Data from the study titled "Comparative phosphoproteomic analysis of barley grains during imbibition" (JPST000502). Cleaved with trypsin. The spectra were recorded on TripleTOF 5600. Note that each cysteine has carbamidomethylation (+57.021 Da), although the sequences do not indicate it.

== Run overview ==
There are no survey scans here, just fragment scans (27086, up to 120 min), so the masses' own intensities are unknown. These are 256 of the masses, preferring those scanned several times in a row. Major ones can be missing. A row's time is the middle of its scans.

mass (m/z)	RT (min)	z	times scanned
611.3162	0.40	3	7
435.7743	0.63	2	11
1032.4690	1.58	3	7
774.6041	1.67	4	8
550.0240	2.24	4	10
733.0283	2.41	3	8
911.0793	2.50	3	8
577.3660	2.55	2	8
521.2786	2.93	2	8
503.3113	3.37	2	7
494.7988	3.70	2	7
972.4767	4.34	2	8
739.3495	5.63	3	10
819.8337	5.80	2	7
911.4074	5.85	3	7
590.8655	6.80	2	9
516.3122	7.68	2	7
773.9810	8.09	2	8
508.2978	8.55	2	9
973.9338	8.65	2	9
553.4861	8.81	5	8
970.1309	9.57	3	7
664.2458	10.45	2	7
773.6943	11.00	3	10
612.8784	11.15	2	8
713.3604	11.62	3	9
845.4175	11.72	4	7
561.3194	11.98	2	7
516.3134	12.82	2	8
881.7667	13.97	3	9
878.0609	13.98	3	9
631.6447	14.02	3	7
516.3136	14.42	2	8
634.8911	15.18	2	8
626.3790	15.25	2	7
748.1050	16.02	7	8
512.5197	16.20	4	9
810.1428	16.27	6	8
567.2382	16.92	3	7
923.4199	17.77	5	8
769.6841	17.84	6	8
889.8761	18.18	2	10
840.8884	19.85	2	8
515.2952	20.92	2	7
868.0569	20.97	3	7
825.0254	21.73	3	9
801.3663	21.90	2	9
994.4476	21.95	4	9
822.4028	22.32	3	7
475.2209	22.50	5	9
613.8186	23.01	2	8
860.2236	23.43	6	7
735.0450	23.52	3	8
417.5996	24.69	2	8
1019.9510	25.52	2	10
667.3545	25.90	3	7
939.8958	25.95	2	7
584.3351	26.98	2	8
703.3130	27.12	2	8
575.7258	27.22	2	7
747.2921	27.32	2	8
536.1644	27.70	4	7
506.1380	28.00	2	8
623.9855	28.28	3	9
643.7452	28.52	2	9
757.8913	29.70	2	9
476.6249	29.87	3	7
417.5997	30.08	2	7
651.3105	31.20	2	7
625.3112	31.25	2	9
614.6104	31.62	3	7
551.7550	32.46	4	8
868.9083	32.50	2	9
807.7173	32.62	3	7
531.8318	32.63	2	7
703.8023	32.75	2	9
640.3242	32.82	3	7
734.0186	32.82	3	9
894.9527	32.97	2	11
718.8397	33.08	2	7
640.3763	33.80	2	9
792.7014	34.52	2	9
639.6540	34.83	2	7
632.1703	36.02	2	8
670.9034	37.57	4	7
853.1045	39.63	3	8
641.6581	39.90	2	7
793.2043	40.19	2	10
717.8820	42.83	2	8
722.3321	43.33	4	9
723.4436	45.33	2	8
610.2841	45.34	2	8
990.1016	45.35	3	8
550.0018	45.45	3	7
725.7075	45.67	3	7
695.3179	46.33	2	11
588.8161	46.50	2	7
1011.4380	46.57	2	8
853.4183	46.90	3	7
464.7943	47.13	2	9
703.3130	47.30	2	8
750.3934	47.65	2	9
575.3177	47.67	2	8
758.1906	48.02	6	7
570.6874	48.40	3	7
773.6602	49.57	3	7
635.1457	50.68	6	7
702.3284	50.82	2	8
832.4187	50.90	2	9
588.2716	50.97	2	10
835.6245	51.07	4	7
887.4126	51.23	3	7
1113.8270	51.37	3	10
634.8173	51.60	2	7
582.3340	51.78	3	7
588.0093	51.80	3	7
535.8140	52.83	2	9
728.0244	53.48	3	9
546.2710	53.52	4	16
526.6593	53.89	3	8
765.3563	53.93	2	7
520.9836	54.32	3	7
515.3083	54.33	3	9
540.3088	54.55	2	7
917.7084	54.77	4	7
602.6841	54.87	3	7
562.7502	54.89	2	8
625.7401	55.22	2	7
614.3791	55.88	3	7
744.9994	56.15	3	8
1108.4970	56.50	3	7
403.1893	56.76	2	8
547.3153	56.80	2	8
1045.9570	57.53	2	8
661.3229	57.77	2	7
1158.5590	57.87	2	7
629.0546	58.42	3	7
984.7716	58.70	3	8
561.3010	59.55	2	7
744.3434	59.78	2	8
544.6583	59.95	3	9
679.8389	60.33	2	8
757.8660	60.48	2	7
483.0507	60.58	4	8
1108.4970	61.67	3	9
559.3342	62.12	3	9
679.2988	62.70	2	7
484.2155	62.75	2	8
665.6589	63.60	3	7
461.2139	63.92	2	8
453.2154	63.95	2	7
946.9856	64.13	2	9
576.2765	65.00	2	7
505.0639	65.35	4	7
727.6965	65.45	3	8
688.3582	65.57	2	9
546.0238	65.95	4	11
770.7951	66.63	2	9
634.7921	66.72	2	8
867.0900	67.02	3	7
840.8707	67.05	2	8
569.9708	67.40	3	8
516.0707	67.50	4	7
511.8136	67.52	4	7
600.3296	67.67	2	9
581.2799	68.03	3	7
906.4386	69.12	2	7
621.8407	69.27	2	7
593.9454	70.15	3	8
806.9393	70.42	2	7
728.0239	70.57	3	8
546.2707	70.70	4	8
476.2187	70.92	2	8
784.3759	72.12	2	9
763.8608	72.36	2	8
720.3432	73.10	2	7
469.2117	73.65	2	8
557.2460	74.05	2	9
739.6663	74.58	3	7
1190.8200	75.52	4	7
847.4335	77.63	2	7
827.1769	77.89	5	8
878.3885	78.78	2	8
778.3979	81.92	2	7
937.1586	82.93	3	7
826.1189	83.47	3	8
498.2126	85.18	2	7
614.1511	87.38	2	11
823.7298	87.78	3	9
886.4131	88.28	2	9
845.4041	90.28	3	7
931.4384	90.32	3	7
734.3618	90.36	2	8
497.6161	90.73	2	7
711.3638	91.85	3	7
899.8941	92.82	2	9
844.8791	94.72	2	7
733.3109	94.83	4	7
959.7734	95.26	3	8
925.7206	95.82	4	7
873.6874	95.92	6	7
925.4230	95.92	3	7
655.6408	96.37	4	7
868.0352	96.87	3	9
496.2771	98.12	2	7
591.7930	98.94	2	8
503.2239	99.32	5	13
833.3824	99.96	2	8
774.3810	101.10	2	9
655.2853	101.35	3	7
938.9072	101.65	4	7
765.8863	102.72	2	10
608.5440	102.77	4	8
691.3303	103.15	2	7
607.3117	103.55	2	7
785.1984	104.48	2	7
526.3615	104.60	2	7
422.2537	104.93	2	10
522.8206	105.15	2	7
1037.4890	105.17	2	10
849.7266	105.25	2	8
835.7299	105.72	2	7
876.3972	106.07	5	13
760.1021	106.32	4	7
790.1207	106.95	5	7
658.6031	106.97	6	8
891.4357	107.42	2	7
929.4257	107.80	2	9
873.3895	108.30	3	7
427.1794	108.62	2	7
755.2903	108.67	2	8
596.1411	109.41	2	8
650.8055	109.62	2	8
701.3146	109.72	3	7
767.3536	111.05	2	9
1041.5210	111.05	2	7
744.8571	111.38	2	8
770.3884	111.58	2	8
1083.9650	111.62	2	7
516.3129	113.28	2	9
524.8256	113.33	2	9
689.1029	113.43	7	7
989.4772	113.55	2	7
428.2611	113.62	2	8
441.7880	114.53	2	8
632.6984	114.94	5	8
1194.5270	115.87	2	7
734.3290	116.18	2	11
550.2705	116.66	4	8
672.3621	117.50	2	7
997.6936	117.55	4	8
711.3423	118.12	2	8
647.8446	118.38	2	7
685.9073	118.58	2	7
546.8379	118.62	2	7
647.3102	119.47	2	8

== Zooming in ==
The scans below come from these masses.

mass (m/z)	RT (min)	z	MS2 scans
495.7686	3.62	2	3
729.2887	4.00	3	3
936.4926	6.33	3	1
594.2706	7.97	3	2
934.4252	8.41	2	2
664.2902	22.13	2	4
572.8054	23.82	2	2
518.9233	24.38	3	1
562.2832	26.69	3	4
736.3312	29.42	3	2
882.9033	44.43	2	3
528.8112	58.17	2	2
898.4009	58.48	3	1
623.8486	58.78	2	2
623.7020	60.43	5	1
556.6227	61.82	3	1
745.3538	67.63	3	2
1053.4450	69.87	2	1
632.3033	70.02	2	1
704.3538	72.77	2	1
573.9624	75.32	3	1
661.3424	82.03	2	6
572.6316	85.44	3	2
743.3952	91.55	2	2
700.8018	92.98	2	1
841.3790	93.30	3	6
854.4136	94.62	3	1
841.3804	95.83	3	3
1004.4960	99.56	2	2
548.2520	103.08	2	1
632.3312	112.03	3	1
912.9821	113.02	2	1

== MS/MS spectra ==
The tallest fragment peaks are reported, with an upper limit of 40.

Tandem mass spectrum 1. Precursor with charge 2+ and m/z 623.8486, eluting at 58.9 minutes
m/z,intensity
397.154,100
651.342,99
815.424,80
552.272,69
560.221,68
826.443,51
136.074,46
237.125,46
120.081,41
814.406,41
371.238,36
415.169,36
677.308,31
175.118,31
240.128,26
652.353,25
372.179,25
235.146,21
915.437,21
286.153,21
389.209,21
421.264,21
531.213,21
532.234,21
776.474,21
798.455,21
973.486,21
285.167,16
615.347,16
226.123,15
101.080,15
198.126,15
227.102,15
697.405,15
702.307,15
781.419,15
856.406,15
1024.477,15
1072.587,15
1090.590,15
Ranked matches:
#1 RENALLEFVR, 99%
Labelled peaks:
- 826.443: b7
- 120.081: imm. F
- 175.118: y1
- 286.153: b2
- 421.264: y3
- 776.474: y6
- 798.455: a7
- 615.347: prec-NH3++
- 697.405: b6
- 1072.587: b9
- 1090.590: y9

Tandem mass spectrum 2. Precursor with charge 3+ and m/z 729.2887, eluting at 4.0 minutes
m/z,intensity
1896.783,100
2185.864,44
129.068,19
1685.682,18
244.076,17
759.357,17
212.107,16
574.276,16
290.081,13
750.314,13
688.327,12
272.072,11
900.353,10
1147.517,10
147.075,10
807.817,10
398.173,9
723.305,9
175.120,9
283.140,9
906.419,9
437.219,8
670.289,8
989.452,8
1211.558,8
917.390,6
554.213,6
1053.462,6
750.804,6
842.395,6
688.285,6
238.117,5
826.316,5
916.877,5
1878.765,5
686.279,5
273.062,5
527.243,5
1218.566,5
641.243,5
Ranked matches:
#1 ECPNADCGAGTFM(ox)ANHFDR, 99%
Labelled peaks:
- 1896.783: y17
- 2185.864: prec
- 1685.682: y15
- 759.357: y6
- 574.276: y4
- 290.081: b2
- 750.314: y13++
- 688.327: y5
- 272.072: b2-H2O
- 807.817: y14++
- 175.120: y1
- 283.140: int. PNA
- 437.219: y3
- 670.289: y12++
- 554.213: b5-H2O
- 1053.462: y8
- 842.395: y7-CH4SO
- 1878.765: y17-H2O
- 686.279: y18+++
- 527.243: y8++
- 1218.566: y11-CH4SO

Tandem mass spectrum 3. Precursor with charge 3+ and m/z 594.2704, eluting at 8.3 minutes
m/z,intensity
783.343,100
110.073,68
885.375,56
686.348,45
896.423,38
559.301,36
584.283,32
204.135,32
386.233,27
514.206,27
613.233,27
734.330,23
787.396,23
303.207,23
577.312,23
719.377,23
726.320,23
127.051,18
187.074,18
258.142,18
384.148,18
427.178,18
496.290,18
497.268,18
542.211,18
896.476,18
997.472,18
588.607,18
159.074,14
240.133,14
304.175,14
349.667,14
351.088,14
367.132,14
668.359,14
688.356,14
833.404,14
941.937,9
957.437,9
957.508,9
Ranked matches:
#1 DAAM(ox)HALGLTGDQT(ph)VGK, 99%
Labelled peaks:
- 783.343: b8
- 110.073: imm. H
- 885.375: y8
- 686.348: y7-H3PO4
- 896.423: b9
- 204.135: y2
- 386.233: y4-H3PO4
- 514.206: a5
- 613.233: b6
- 787.396: y8-H3PO4
- 303.207: y3
- 726.320: b7
- 187.074: b2
- 384.148: y7-NH3++
- 427.178: int. AAM(ox)H
- 542.211: b5
- 997.472: b10
- 159.074: a2
- 957.508: y10-H3PO4

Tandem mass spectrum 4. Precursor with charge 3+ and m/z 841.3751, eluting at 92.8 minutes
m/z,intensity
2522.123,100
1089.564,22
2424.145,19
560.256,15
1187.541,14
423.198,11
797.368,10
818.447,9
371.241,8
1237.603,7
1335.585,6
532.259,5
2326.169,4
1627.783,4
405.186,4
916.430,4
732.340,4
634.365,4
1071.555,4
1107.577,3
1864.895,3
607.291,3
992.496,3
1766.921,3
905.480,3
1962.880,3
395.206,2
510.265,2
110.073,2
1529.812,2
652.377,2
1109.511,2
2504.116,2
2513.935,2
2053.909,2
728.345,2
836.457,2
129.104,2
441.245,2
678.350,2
Ranked matches:
#1 (ac)-AATHHPAS(ph)PTGGKPSSPSPPS(ph)PVR, 45%
#2 (ac)-AATHHPAS(ph)PTGGKPSSPS(ph)PPSPVR, 40%
#3 other, 15%
Labelled peaks, assuming the first:
- 2522.123: prec
- 1089.564: y11-H3PO4
- 560.256: b5
- 1187.541: y11
- 423.198: b4
- 797.368: b8-H3PO4
- 818.447: y8-H3PO4
- 371.241: y3
- 1237.603: b13-H3PO4
- 1335.585: b13
- 532.259: a5
- 1627.783: y16
- 405.186: b4-H2O
- 916.430: y8
- 732.340: y6
- 634.365: y6-H3PO4
- 1864.895: y19-H3PO4
- 905.480: y9-H3PO4
- 1962.880: y19
- 395.206: a4
- 110.073: imm. H
- 1529.812: y16-H3PO4
- 1109.511: b12-H3PO4
- 2053.909: b21-H3PO4
- 728.345: b7
- 441.245: int. PTGGK

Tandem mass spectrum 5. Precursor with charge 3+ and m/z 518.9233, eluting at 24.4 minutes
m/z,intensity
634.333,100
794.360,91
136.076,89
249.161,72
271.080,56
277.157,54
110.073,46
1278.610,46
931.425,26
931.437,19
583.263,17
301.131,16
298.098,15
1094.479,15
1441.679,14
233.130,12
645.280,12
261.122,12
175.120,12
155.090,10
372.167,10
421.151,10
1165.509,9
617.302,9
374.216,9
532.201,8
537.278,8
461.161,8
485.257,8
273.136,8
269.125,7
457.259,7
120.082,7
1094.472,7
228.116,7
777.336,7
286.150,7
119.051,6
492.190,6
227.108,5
Ranked matches:
#1 LYLAYHCPYAQR, 99%
Labelled peaks:
- 634.333: y5
- 794.360: y6
- 136.076: imm. Y
- 249.161: a2
- 277.157: b2
- 110.073: imm. H
- 1278.610: y10
- 931.425: y7
- 583.263: y9++
- 301.131: int. YH
- 298.098: int. HC
- 1094.479: y8
- 1441.679: y11
- 233.130: int. PY-CO
- 261.122: int. PY
- 175.120: y1
- 372.167: int. AYH
- 1165.509: y9
- 617.302: y5-NH3
- 374.216: y3
- 532.201: int. AYHC
- 537.278: y4
- 461.161: int. YHC
- 273.136: int. YH-CO
- 777.336: y6-NH3
- 286.150: y2-NH3
- 492.190: int. CPYA

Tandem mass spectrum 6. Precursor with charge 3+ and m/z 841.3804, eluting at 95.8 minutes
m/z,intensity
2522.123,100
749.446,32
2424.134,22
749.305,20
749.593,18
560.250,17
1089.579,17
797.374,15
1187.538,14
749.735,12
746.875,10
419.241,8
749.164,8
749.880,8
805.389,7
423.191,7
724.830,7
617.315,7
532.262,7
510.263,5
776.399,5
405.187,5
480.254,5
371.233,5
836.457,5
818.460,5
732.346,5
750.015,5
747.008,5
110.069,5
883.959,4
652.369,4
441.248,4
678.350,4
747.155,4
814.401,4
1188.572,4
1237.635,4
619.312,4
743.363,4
Ranked matches:
#1 (ac)-AATHHPASPT(ph)GGKPSS(ph)PSPPSPVR, 30%
#2 (ac)-AATHHPAS(ph)PTGGKPSS(ph)PSPPSPVR, 25%
#3 (ac)-AATHHPASPTGGKPS(ph)S(ph)PSPPSPVR, 15%
#4 (ac)-AATHHPASPT(ph)GGKPS(ph)SPSPPSPVR, 5%
#5 other, 25%
Labelled peaks, assuming the first:
- 560.250: b5
- 1089.579: y11-H3PO4
- 797.374: b8-H2O
- 1187.538: y11
- 805.389: y16-H3PO4++
- 423.191: b4
- 405.187: b4-H2O
- 371.233: y3
- 836.457: y8
- 818.460: y8-H2O
- 110.069: imm. H
- 652.369: y6
- 441.248: y4-NH3
- 619.312: b13-H3PO4++

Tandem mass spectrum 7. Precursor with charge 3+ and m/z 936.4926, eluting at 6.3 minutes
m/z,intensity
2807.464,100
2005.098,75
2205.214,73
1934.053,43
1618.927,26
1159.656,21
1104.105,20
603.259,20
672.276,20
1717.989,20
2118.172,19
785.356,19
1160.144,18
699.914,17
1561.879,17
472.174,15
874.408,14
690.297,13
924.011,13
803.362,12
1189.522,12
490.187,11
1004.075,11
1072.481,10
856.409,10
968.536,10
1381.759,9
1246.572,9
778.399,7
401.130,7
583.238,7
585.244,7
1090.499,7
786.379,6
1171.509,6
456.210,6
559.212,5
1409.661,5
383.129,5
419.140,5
Ranked matches:
#1 SESDALSIASEVGYPVVVRPSYVLGGR, 90%
Labelled peaks:
- 2807.464: prec
- 2005.098: y19
- 2205.214: y21
- 1934.053: y18
- 1618.927: y15
- 1159.656: y22++
- 603.259: b6
- 672.276: b7-H2O
- 1717.989: y16
- 2118.172: y20
- 785.356: b8-H2O
- 699.914: y13++
- 1561.879: y14
- 472.174: b5-H2O
- 874.408: b9
- 690.297: b7
- 924.011: y17++
- 803.362: b8
- 490.187: b5
- 1072.481: b11-H2O
- 856.409: b9-H2O
- 1246.572: b13
- 401.130: b4-H2O
- 585.244: b6-H2O
- 1090.499: b11
- 1409.661: b14
- 419.140: b4

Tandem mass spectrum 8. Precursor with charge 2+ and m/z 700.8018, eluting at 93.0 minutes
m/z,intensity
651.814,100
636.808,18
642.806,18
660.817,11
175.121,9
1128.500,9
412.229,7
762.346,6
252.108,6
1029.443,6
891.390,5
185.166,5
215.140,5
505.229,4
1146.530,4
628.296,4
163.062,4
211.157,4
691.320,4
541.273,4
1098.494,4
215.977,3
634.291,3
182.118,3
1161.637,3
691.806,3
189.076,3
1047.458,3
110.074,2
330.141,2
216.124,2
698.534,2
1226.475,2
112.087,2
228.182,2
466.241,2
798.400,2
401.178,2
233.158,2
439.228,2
Ranked matches:
#1 RVSS(ph)EAWSAGDR, 70%
#2 RVS(ph)SEAWSAGDR, 25%
Labelled peaks, assuming the first:
- 651.814: prec-H3PO4++
- 175.121: y1
- 1128.500: b11-H3PO4
- 412.229: b4-H3PO4
- 762.346: y7
- 891.390: y8
- 505.229: y5
- 1146.530: y11-H3PO4
- 691.320: y6
- 541.273: b5-H3PO4
- 691.806: prec-H2O++
- 1047.458: y10-H3PO4
- 330.141: y3-NH3
- 1226.475: b11
- 112.087: imm. R-NH3
- 228.182: a2
- 798.400: b7-H3PO4
- 401.178: y4-NH3

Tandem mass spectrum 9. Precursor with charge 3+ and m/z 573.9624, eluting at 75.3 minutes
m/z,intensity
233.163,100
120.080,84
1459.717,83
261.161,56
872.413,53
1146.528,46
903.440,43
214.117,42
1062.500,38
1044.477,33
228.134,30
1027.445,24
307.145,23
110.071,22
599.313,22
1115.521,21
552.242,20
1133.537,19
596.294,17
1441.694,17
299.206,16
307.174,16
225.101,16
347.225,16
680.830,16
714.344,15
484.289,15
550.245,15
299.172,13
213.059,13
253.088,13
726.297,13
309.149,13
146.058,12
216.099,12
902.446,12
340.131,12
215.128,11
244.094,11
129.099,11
Ranked matches:
#1 LFVGGLAW(kyn)GTDDHSLK, 90%
Labelled peaks:
- 233.163: a2
- 120.080: imm. F
- 1459.717: y14
- 261.161: b2
- 872.413: y8
- 1062.500: y9
- 1044.477: y9-H2O
- 228.134: int. GGL
- 110.071: imm. H
- 599.313: y5
- 1115.521: y10-H2O
- 1133.537: y10
- 1441.694: y14-H2O
- 225.101: int. HS
- 347.225: y3
- 680.830: y13++
- 714.344: y6
- 484.289: y4
- 299.172: int. GGLA

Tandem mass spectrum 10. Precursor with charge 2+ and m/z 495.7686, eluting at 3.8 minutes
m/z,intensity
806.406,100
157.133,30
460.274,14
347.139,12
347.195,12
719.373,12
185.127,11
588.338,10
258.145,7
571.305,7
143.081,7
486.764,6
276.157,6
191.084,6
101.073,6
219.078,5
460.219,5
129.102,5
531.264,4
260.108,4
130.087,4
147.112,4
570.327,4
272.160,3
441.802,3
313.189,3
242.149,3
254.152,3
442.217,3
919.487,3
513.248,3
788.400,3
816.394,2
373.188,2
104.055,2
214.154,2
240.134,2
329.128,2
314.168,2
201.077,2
Ranked matches:
#1 ALSMQLAEK, 99%
Labelled peaks:
- 806.406: y7
- 157.133: a2
- 460.274: y4
- 347.139: int. SMQ
- 347.195: y3
- 719.373: y6
- 185.127: b2
- 588.338: y5
- 258.145: y2-H2O
- 571.305: y5-NH3
- 486.764: prec-H2O++
- 276.157: y2
- 191.084: int. SM-CO
- 219.078: int. SM
- 460.219: int. LSMQ
- 129.102: y1-H2O
- 531.264: b5
- 260.108: int. MQ
- 130.087: y1-NH3
- 147.112: y1
- 570.327: y5-H2O
- 272.160: b3
- 313.189: int. QLA
- 242.149: int. QL
- 254.152: b3-H2O
- 919.487: y8
- 513.248: b5-H2O
- 788.400: y7-H2O
- 373.188: int. MQL
- 104.055: imm. M
- 214.154: int. QL-CO
- 329.128: int. SMQ-H2O

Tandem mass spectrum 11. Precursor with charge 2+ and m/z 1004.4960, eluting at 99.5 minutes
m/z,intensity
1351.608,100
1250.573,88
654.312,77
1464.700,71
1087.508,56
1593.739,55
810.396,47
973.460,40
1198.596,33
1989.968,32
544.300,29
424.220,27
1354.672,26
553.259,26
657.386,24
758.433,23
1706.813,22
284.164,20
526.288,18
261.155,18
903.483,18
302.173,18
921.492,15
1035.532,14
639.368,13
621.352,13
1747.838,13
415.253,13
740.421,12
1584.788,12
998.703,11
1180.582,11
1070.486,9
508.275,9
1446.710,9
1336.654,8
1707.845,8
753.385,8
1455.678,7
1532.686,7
Ranked matches:
#1 TTVLELTYNYGVTEYNK, 99%
Labelled peaks:
- 1351.608: y11
- 1250.573: y10
- 654.312: y5
- 1464.700: y12
- 1087.508: y9
- 1593.739: y13
- 810.396: y7
- 973.460: y8
- 1198.596: b10
- 544.300: b5
- 424.220: y3
- 1354.672: b12
- 553.259: y4
- 657.386: b6
- 758.433: b7
- 1706.813: y14
- 284.164: b3-H2O
- 526.288: b5-H2O
- 261.155: y2
- 903.483: b8-H2O
- 302.173: b3
- 921.492: b8
- 1035.532: b9
- 639.368: b6-H2O
- 1747.838: b15
- 415.253: b4
- 740.421: b7-H2O
- 1584.788: b14
- 1180.582: b10-H2O
- 1070.486: y9-NH3
- 1446.710: y12-H2O
- 1336.654: b12-H2O
- 753.385: y6

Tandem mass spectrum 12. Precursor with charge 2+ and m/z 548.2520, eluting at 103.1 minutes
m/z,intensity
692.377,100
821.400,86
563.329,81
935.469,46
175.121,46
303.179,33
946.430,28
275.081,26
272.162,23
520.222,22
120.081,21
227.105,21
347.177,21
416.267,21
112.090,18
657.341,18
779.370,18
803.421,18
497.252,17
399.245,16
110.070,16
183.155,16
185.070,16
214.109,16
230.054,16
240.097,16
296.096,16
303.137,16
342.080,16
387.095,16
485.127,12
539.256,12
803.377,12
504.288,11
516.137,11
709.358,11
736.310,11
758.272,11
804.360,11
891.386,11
Ranked matches:
#1 CNEEFLQR, 90%
Labelled peaks:
- 692.377: y5
- 821.400: y6
- 563.329: y4
- 935.469: y7
- 175.121: y1
- 303.179: y2
- 275.081: b2
- 120.081: imm. F
- 416.267: y3
- 803.421: y6-H2O
- 399.245: y3-NH3
- 387.095: b3-NH3
- 539.256: prec-H2O++
- 516.137: b4-NH3

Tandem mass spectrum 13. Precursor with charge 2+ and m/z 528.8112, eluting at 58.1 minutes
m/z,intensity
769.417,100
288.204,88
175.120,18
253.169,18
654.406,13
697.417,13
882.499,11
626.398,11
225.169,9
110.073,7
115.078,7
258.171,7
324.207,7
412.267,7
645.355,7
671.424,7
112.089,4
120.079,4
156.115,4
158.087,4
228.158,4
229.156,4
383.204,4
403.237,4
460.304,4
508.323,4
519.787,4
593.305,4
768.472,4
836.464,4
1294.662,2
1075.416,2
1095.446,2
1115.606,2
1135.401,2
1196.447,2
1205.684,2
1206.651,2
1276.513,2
Ranked matches:
#1 AALRLEDLR, 95%
Labelled peaks:
- 769.417: b7
- 288.204: y2
- 175.120: y1
- 654.406: b6
- 882.499: b8
- 626.398: a6
- 412.267: b4
- 645.355: y5
- 112.089: imm. R-NH3
- 403.237: y3
- 508.323: b5-NH3

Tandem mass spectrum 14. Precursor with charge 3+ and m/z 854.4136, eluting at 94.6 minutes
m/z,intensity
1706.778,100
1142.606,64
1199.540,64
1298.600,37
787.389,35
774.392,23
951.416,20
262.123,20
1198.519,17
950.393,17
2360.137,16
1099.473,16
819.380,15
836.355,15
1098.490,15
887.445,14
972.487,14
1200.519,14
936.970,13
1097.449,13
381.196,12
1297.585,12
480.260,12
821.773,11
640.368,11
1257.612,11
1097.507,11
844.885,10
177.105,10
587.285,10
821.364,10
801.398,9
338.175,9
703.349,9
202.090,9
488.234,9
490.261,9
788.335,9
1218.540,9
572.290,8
Ranked matches:
#1 SNPDGFAVTAACIDPGTLAHVEYR, 90%
Labelled peaks:
- 1142.606: y10
- 787.389: y22+++
- 774.392: y6
- 2360.137: y22
- 887.445: y16++
- 972.487: y18++
- 936.970: y17++
- 1257.612: y11
- 587.285: int. PDGFAV
- 801.398: y14++
- 703.349: y5

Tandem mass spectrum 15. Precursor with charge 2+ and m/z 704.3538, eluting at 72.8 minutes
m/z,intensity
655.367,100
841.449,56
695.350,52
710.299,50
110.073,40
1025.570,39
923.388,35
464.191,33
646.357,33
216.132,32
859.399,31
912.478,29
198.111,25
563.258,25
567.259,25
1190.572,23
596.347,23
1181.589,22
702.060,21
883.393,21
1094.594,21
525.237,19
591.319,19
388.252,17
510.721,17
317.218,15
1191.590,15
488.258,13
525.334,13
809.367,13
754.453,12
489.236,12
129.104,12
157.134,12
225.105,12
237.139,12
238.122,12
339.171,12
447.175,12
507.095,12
Ranked matches:
#1 KSS(ph)LASSAAHAVAK, 95%
Labelled peaks:
- 655.367: prec-H3PO4++
- 841.449: y9
- 695.350: prec-H2O++
- 110.073: imm. H
- 1025.570: y11
- 216.132: b2
- 912.478: y10
- 567.259: b5
- 1190.572: b12
- 596.347: y6
- 883.393: b9
- 1094.594: y12-H3PO4
- 591.319: y13-H3PO4++
- 388.252: y4
- 510.721: b10++
- 317.218: y3

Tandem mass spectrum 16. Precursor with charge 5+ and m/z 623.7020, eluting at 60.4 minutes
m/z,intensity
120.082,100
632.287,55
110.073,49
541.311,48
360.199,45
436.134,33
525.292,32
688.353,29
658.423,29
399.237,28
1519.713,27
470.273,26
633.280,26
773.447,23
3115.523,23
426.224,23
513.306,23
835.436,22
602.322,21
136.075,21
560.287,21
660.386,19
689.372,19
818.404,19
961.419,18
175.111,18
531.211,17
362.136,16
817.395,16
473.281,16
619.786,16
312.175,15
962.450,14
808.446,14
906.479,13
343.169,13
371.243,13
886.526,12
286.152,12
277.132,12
Ranked matches:
#1 RCSLDITDQHRHPNVSSFFEYVHNR, 90%
Labelled peaks:
- 120.082: imm. F
- 632.287: b5
- 110.073: imm. H
- 525.292: y4
- 688.353: y5
- 1519.713: b12
- 426.224: y3
- 136.075: imm. Y
- 817.395: y6

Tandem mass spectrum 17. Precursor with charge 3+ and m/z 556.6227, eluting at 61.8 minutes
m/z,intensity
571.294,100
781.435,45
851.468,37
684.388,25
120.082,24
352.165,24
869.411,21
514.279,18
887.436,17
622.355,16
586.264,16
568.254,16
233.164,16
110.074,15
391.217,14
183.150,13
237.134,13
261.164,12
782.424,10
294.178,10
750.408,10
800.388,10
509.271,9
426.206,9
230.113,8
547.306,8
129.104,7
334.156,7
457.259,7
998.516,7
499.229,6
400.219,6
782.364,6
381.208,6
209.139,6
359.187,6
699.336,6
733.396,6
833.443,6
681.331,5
Ranked matches:
#1 HVDFSLTSPLGGGPAGR, 99%
Labelled peaks:
- 571.294: y7
- 781.435: y9
- 684.388: y8
- 120.082: imm. F
- 352.165: b3
- 869.411: b8-H2O
- 514.279: y6
- 887.436: b8
- 586.264: b5
- 568.254: b5-H2O
- 110.074: imm. H
- 391.217: y9++
- 237.134: b2
- 800.388: b7
- 334.156: b3-H2O
- 457.259: y5
- 499.229: b4
- 209.139: a2
- 699.336: b6
- 681.331: b6-H2O

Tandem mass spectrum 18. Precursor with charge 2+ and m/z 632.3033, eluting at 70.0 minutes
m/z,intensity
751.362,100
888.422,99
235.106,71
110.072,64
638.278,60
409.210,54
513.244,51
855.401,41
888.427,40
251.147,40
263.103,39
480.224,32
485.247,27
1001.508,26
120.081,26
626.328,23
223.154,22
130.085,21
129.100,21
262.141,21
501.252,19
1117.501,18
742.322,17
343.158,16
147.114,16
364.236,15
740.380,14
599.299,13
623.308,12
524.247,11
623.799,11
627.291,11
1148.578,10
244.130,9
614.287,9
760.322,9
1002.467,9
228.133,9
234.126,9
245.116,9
Ranked matches:
#1 DFLHINDFDK, 99%
Labelled peaks:
- 751.362: y6
- 888.422: y7
- 235.106: a2
- 110.072: imm. H
- 638.278: y5
- 409.210: y3
- 513.244: b4
- 855.401: b7
- 263.103: b2
- 480.224: int. HIND
- 1001.508: y8
- 120.081: imm. F
- 626.328: b5
- 130.085: y1-NH3
- 262.141: y2
- 501.252: y8++
- 1117.501: b9
- 147.114: y1
- 364.236: int. LHI
- 740.380: b6
- 623.308: prec-H2O++
- 623.799: prec-NH3++
- 1148.578: y9
- 244.130: y2-H2O
- 1002.467: b8
- 228.133: int. IN
- 245.116: y2-NH3

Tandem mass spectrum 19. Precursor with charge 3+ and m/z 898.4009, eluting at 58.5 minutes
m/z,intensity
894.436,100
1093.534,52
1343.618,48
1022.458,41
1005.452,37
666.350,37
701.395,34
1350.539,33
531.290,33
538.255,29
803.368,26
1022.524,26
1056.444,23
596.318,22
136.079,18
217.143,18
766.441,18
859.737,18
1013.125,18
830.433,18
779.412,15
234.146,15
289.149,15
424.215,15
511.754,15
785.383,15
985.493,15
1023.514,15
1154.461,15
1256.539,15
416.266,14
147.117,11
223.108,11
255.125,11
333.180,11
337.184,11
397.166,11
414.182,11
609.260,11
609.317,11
Ranked matches:
#1 SLSFGHSSPS(ph)SPVSYAQN(deam)GLANYNK, 45%
#2 other, 55%
Labelled peaks:
- 894.436: y8
- 1093.534: y10
- 1343.618: y12
- 1005.452: y9-NH3
- 538.255: y4
- 803.368: b8
- 779.412: y7
- 424.215: y3
- 511.754: y9++
- 1154.461: b11

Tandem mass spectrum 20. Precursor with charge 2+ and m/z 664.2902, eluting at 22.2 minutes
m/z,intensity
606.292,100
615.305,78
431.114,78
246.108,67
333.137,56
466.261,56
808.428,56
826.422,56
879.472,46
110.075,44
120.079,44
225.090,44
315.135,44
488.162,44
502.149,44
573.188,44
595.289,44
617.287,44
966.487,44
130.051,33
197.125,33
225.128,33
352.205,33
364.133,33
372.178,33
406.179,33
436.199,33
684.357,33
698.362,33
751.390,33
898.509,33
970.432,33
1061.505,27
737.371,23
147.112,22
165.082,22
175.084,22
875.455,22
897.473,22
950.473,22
Ranked matches:
#1 QLLEEAAAASASS(ph), 55%
#2 QLLEEAAAASAS(ph)S, 35%
#3 QLLEEAAAAS(ph)ASS, 5%
Labelled peaks, assuming the first:
- 615.305: prec-H3PO4++
- 431.114: y4
- 246.108: y3-H3PO4
- 333.137: y4-H3PO4
- 466.261: b4-H2O
- 808.428: b8-H2O
- 826.422: b8
- 879.472: b9-H2O
- 502.149: y5
- 573.188: y6
- 617.287: y8-H3PO4
- 966.487: b10-H2O
- 684.357: b6
- 737.371: b7-H2O
- 897.473: b9

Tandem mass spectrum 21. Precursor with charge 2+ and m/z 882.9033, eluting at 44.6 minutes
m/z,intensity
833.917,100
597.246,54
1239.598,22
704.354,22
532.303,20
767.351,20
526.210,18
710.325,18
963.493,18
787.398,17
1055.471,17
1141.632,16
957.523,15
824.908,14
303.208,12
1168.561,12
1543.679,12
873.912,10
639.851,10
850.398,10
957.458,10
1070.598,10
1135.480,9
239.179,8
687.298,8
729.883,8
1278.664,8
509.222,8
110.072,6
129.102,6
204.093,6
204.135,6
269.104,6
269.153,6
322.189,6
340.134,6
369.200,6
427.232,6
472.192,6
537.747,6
Relative to scan 3, the neutral mass is about 16.00 Da lighter. Shared peaks include that scan's y2 and y3. Moved by the same mass: that scan's b5 to 526.210, b6 to 597.246, b7 to 710.325, b8 to 767.351.
Ranked matches:
#1 DAAMHALGLT(ph)GDQTVGK, 98%
Labelled peaks:
- 833.917: prec-H3PO4++
- 597.246: b6
- 1239.598: y12
- 704.354: y7
- 532.303: y5
- 767.351: b8
- 526.210: b5
- 710.325: b7
- 787.398: y8-H3PO4
- 1055.471: y10
- 1141.632: y12-H3PO4
- 303.208: y3
- 1168.561: y11
- 1543.679: b15-H2O
- 873.912: prec-H2O++
- 639.851: y13-H3PO4++
- 1070.598: y11-H3PO4
- 1278.664: y13-H3PO4
- 110.072: imm. H
- 129.102: y1-H2O
- 204.135: y2
- 322.189: int. HAL

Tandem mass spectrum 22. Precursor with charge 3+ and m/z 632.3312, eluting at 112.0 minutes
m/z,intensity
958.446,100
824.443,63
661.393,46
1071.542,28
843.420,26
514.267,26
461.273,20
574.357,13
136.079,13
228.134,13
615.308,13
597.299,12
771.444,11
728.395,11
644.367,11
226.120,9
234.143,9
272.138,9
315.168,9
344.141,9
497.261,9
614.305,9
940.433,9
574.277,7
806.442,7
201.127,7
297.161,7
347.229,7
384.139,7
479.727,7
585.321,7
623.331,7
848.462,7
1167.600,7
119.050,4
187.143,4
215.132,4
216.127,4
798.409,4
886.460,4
Ranked matches:
#1 DREITLDDLYSLNLSK, 99%
Labelled peaks:
- 958.446: b8
- 824.443: y7
- 661.393: y6
- 1071.542: b9
- 843.420: b7
- 514.267: b4
- 461.273: y4
- 574.357: y5
- 228.134: int. LN
- 615.308: b5
- 597.299: b5-H2O
- 728.395: b6
- 644.367: y6-NH3
- 234.143: y2
- 272.138: b2
- 315.168: int. SLN
- 940.433: b8-H2O
- 806.442: y7-H2O
- 347.229: y3
- 479.727: b8++
- 1167.600: y10

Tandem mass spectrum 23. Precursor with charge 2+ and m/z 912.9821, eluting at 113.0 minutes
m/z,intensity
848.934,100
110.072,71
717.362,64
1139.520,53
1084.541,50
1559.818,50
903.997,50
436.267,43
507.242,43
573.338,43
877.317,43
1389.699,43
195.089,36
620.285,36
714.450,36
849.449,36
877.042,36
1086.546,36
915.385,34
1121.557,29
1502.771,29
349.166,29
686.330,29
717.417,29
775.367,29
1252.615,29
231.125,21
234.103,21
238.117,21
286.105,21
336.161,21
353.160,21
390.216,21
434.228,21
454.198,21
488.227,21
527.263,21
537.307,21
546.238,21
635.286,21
Ranked matches:
#1 KHGIHITAYSPLGSSEK, 90%
Labelled peaks:
- 848.934: y16++
- 110.072: imm. H
- 1559.818: y15
- 436.267: b4
- 507.242: y5
- 1389.699: y13
- 1121.557: y11-H2O
- 1502.771: y14

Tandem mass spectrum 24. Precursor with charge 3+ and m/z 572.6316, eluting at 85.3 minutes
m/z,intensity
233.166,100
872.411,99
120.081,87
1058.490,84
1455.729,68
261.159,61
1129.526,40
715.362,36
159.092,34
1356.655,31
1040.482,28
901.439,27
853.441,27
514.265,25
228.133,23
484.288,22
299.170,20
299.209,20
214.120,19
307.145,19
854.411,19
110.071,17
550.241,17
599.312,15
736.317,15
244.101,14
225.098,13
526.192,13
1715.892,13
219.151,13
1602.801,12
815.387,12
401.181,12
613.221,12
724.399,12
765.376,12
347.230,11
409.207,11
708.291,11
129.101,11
Against scan 9, the neutral mass is about 3.99 Da lighter. Shared peaks include that scan's b2, y3, y4, y5 and y8. Shifted by that mass: scan 9's y9 to 1058.490, y10 to 1129.526, y14 to 1455.729.
Ranked matches:
#1 LFVGGLAWGTDDHSLK, 99%
Labelled peaks:
- 233.166: a2
- 872.411: y8
- 120.081: imm. F
- 1058.490: y9
- 1455.729: y14
- 261.159: b2
- 1129.526: y10
- 159.092: imm. W
- 1356.655: y13
- 1040.482: y9-H2O
- 228.133: int. GGL
- 484.288: y4
- 299.170: int. GGLA
- 214.120: int. VGG
- 854.411: y8-H2O
- 110.071: imm. H
- 599.312: y5
- 225.098: int. HS
- 1602.801: y15
- 815.387: y7
- 347.230: y3
- 129.101: y1-H2O
Likely also present: ERDIPIEVFELDNK [z=3] - b3 401.181, b4 514.265, b6 724.399, y6 765.376, b7 853.441

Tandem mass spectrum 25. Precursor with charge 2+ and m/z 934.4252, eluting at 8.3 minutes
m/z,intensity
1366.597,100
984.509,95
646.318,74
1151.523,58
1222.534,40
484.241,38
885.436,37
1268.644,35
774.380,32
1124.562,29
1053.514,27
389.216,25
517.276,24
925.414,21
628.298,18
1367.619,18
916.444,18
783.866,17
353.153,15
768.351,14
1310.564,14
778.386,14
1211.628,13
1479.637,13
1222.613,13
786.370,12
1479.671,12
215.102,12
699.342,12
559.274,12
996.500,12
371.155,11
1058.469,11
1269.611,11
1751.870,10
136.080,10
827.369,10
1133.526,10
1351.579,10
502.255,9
Ranked matches:
#1 DVSSLGSAS(ph)PLQEQNQK, 95%
#2 DVSSLGS(ph)ASPLQEQNQK, 5%
Labelled peaks, assuming the first:
- 1366.597: y12
- 984.509: y8
- 646.318: y5
- 1151.523: y9
- 1222.534: b12
- 484.241: b5-H2O
- 885.436: prec-H3PO4++
- 1268.644: y12-H3PO4
- 774.380: y6
- 1124.562: b12-H3PO4
- 1053.514: y9-H3PO4
- 389.216: y3
- 517.276: y4
- 925.414: prec-H2O++
- 628.298: b7-H2O
- 783.866: y14++
- 778.386: y15-H3PO4++
- 1479.637: b14
- 786.370: b9-H3PO4
- 1479.671: y13
- 215.102: b2
- 699.342: b8-H2O
- 559.274: b6
- 996.500: b11-H3PO4
- 371.155: b4-H2O
- 827.369: y15++
- 1351.579: b13
- 502.255: b5

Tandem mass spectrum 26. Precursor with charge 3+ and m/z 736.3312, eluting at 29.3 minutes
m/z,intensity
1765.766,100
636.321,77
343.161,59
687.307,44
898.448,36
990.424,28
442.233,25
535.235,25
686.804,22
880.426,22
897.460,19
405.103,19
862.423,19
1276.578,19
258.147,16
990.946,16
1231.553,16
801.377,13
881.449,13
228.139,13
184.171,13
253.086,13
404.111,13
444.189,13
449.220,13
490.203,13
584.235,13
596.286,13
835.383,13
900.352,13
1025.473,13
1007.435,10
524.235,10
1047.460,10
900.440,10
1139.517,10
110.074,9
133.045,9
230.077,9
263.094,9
Ranked matches:
#1 INDVPGGYDHNYVLDSGDEK, 90%
Labelled peaks:
- 1765.766: y16
- 343.161: b3
- 687.307: y12-H2O++
- 990.424: y18++
- 442.233: b4
- 535.235: y5
- 862.423: y8
- 1276.578: y11
- 258.147: y2-H2O
- 1025.473: y9
- 1047.460: y19++
- 1139.517: y10
- 230.077: int. ND

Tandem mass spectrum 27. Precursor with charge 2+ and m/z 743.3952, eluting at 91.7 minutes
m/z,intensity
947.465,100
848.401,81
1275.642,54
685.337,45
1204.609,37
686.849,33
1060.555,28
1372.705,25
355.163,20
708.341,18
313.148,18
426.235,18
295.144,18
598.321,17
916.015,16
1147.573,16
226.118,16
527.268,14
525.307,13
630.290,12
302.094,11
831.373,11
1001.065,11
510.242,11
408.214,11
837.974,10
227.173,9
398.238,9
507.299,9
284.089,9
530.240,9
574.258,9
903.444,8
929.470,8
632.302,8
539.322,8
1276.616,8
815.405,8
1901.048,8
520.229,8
Ranked matches:
#1 IPAGSIVYSANTHR, 99%
Labelled peaks:
- 947.465: y8
- 848.401: y7
- 1275.642: y12
- 685.337: y6
- 1204.609: y11
- 686.849: y13++
- 1060.555: y9
- 1372.705: y13
- 313.148: int. PAGS
- 426.235: b5
- 1147.573: y10
- 226.118: int. PAG
- 527.268: y4
- 525.307: int. PAGSIV
- 831.373: y7-NH3
- 510.242: y4-NH3
- 398.238: a5
- 539.322: b6

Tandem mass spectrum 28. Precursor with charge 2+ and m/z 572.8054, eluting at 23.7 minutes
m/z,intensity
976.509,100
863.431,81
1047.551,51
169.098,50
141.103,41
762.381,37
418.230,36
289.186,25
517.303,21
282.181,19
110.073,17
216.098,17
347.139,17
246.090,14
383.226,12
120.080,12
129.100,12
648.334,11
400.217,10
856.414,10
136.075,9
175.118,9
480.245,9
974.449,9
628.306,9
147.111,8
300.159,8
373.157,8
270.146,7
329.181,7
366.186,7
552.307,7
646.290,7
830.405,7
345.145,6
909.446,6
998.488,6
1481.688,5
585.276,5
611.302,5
Ranked matches:
#1 PALTNMVEAAK, 99%
Labelled peaks:
- 976.509: y9
- 863.431: y8
- 1047.551: y10
- 169.098: b2
- 141.103: a2
- 762.381: y7
- 418.230: y4
- 289.186: y3
- 517.303: y5
- 282.181: b3
- 216.098: int. TN
- 347.139: int. TNM
- 246.090: int. NM
- 383.226: b4
- 129.100: y1-H2O
- 648.334: y6
- 400.217: y4-H2O
- 856.414: b8
- 480.245: b5-NH3
- 628.306: b6
- 147.111: y1
- 329.181: int. LTN
- 909.446: b9-H2O
- 998.488: b10

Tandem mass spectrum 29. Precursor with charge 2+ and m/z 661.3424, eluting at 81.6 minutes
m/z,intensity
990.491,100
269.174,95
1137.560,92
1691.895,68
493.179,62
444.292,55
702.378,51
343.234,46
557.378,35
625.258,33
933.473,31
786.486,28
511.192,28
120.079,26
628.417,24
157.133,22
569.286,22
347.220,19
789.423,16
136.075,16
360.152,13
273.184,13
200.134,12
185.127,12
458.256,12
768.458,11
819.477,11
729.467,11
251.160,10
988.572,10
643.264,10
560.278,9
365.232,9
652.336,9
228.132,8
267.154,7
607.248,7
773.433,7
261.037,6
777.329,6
Ranked matches:
#1 AIFGSGSPFDPVK, 99%
Labelled peaks:
- 990.491: y10
- 1137.560: y11
- 702.378: y6
- 343.234: y3
- 933.473: y9
- 120.079: imm. F
- 157.133: a2
- 569.286: y11++
- 789.423: y7
- 185.127: b2
- 458.256: y4
- 560.278: y11-H2O++
- 652.336: prec-H2O++

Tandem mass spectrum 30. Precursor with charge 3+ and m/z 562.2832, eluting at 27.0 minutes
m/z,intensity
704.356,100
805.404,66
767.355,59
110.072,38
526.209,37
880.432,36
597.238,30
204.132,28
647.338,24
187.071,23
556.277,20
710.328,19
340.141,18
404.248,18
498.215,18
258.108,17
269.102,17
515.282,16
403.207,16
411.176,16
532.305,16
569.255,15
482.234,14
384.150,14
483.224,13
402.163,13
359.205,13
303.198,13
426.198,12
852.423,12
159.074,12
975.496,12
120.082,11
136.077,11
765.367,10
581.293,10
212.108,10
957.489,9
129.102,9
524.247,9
Relative to scan 21, this peptide measures about 79.96 Da lighter. Shared peaks include that scan's b5, b6, b7, b8, y2, y5 and y7. Shifted by that mass: that scan's y10 to 975.496.
Ranked matches:
#1 DAAMHALGLTGDQTVGK, 99%
Labelled peaks:
- 704.356: y7
- 805.404: y8
- 767.355: b8
- 110.072: imm. H
- 526.209: b5
- 880.432: b9
- 597.238: b6
- 204.132: y2
- 647.338: y6
- 187.071: b2
- 556.277: prec-H2O+++
- 710.328: b7
- 340.141: int. AMH
- 404.248: y4
- 498.215: a5
- 258.108: b3
- 515.282: y5-NH3
- 403.207: y8++
- 532.305: y5
- 482.234: b10-H2O++
- 402.163: int. TGDQ
- 303.198: y3
- 159.074: a2
- 975.496: y10
- 957.489: y10-H2O
- 129.102: y1-H2O

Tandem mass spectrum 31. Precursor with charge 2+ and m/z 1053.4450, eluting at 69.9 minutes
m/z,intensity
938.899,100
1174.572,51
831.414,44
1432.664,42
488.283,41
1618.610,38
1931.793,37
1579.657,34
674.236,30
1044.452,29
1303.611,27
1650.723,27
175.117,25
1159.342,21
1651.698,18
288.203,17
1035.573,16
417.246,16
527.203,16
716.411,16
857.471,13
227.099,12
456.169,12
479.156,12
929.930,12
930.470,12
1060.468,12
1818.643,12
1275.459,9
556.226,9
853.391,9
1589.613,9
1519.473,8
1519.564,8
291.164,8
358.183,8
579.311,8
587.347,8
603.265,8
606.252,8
Ranked matches:
#1 DNPEAM(ox)EEDEVDEVAEIR, 99%
Labelled peaks:
- 938.899: y16++
- 1174.572: y10
- 831.414: y7
- 1432.664: y12
- 488.283: y4
- 1618.610: b14
- 1931.793: b17
- 1579.657: y13
- 674.236: b6
- 1044.452: prec-H2O++
- 1303.611: y11
- 1650.723: y14
- 175.117: y1
- 288.203: y2
- 417.246: y3
- 527.203: b5
- 456.169: b4
- 1275.459: b11
- 1519.564: b13
- 587.347: y5

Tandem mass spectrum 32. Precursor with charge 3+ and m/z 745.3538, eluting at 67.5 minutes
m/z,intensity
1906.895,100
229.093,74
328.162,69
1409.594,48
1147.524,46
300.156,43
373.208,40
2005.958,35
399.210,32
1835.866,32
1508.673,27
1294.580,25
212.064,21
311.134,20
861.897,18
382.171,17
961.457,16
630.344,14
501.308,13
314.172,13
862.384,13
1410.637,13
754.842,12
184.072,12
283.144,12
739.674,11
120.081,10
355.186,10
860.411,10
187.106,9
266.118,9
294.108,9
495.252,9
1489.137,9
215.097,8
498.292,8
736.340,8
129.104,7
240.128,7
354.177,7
Ranked matches:
#1 NNVALDVVDFGETDDEKPEK, 99%
Labelled peaks:
- 1906.895: y17
- 229.093: b2
- 328.162: b3
- 1409.594: y12
- 1147.524: y10
- 300.156: int. ALD
- 373.208: y3
- 2005.958: y18
- 1835.866: y16
- 1508.673: y13
- 1294.580: y11
- 212.064: b2-NH3
- 311.134: b3-NH3
- 861.897: y15++
- 382.171: b4-NH3
- 961.457: y8
- 630.344: y5
- 501.308: y4
- 314.172: int. DVV
- 754.842: y13++
- 739.674: prec-NH3+++
- 120.081: imm. F
- 860.411: y7
- 187.106: y3++
- 495.252: b5-NH3
- 129.104: y1-H2O

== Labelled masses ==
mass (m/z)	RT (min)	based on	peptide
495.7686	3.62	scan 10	ALSMQLAEK
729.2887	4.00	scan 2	ECPNADCGAGTFM(ox)ANHFDR
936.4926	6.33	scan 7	SESDALSIASEVGYPVVVRPSYVLGGR
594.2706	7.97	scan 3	DAAM(ox)HALGLTGDQT(ph)VGK
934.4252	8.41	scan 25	DVSSLGSAS(ph)PLQEQNQK (site uncertain)
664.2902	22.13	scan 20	QLLEEAAAASASS(ph) (site uncertain)
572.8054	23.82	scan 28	PALTNMVEAAK
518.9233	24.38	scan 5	LYLAYHCPYAQR
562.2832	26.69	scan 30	DAAMHALGLTGDQTVGK
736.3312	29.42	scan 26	INDVPGGYDHNYVLDSGDEK
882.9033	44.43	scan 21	DAAMHALGLT(ph)GDQTVGK
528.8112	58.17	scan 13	AALRLEDLR
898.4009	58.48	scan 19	SLSFGHSSPS(ph)SPVSYAQN(deam)GLANYNK (only a guess)
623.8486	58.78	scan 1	RENALLEFVR
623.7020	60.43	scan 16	RCSLDITDQHRHPNVSSFFEYVHNR
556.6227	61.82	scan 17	HVDFSLTSPLGGGPAGR
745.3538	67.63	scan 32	NNVALDVVDFGETDDEKPEK
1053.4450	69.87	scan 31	DNPEAM(ox)EEDEVDEVAEIR
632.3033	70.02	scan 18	DFLHINDFDK
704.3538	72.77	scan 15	KSS(ph)LASSAAHAVAK
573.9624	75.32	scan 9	LFVGGLAW(kyn)GTDDHSLK
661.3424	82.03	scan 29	AIFGSGSPFDPVK
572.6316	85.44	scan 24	LFVGGLAWGTDDHSLK
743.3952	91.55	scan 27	IPAGSIVYSANTHR
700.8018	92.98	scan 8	RVSS(ph)EAWSAGDR (site uncertain)
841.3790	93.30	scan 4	(ac)-AATHHPAS(ph)PTGGKPSSPSPPS(ph)PVR (site uncertain)
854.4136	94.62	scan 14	SNPDGFAVTAACIDPGTLAHVEYR
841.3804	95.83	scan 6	(ac)-AATHHPASPT(ph)GGKPSS(ph)PSPPSPVR (only a guess)
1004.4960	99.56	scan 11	TTVLELTYNYGVTEYNK
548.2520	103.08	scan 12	CNEEFLQR
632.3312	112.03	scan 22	DREITLDDLYSLNLSK
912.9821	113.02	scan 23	KHGIHITAYSPLGSSEK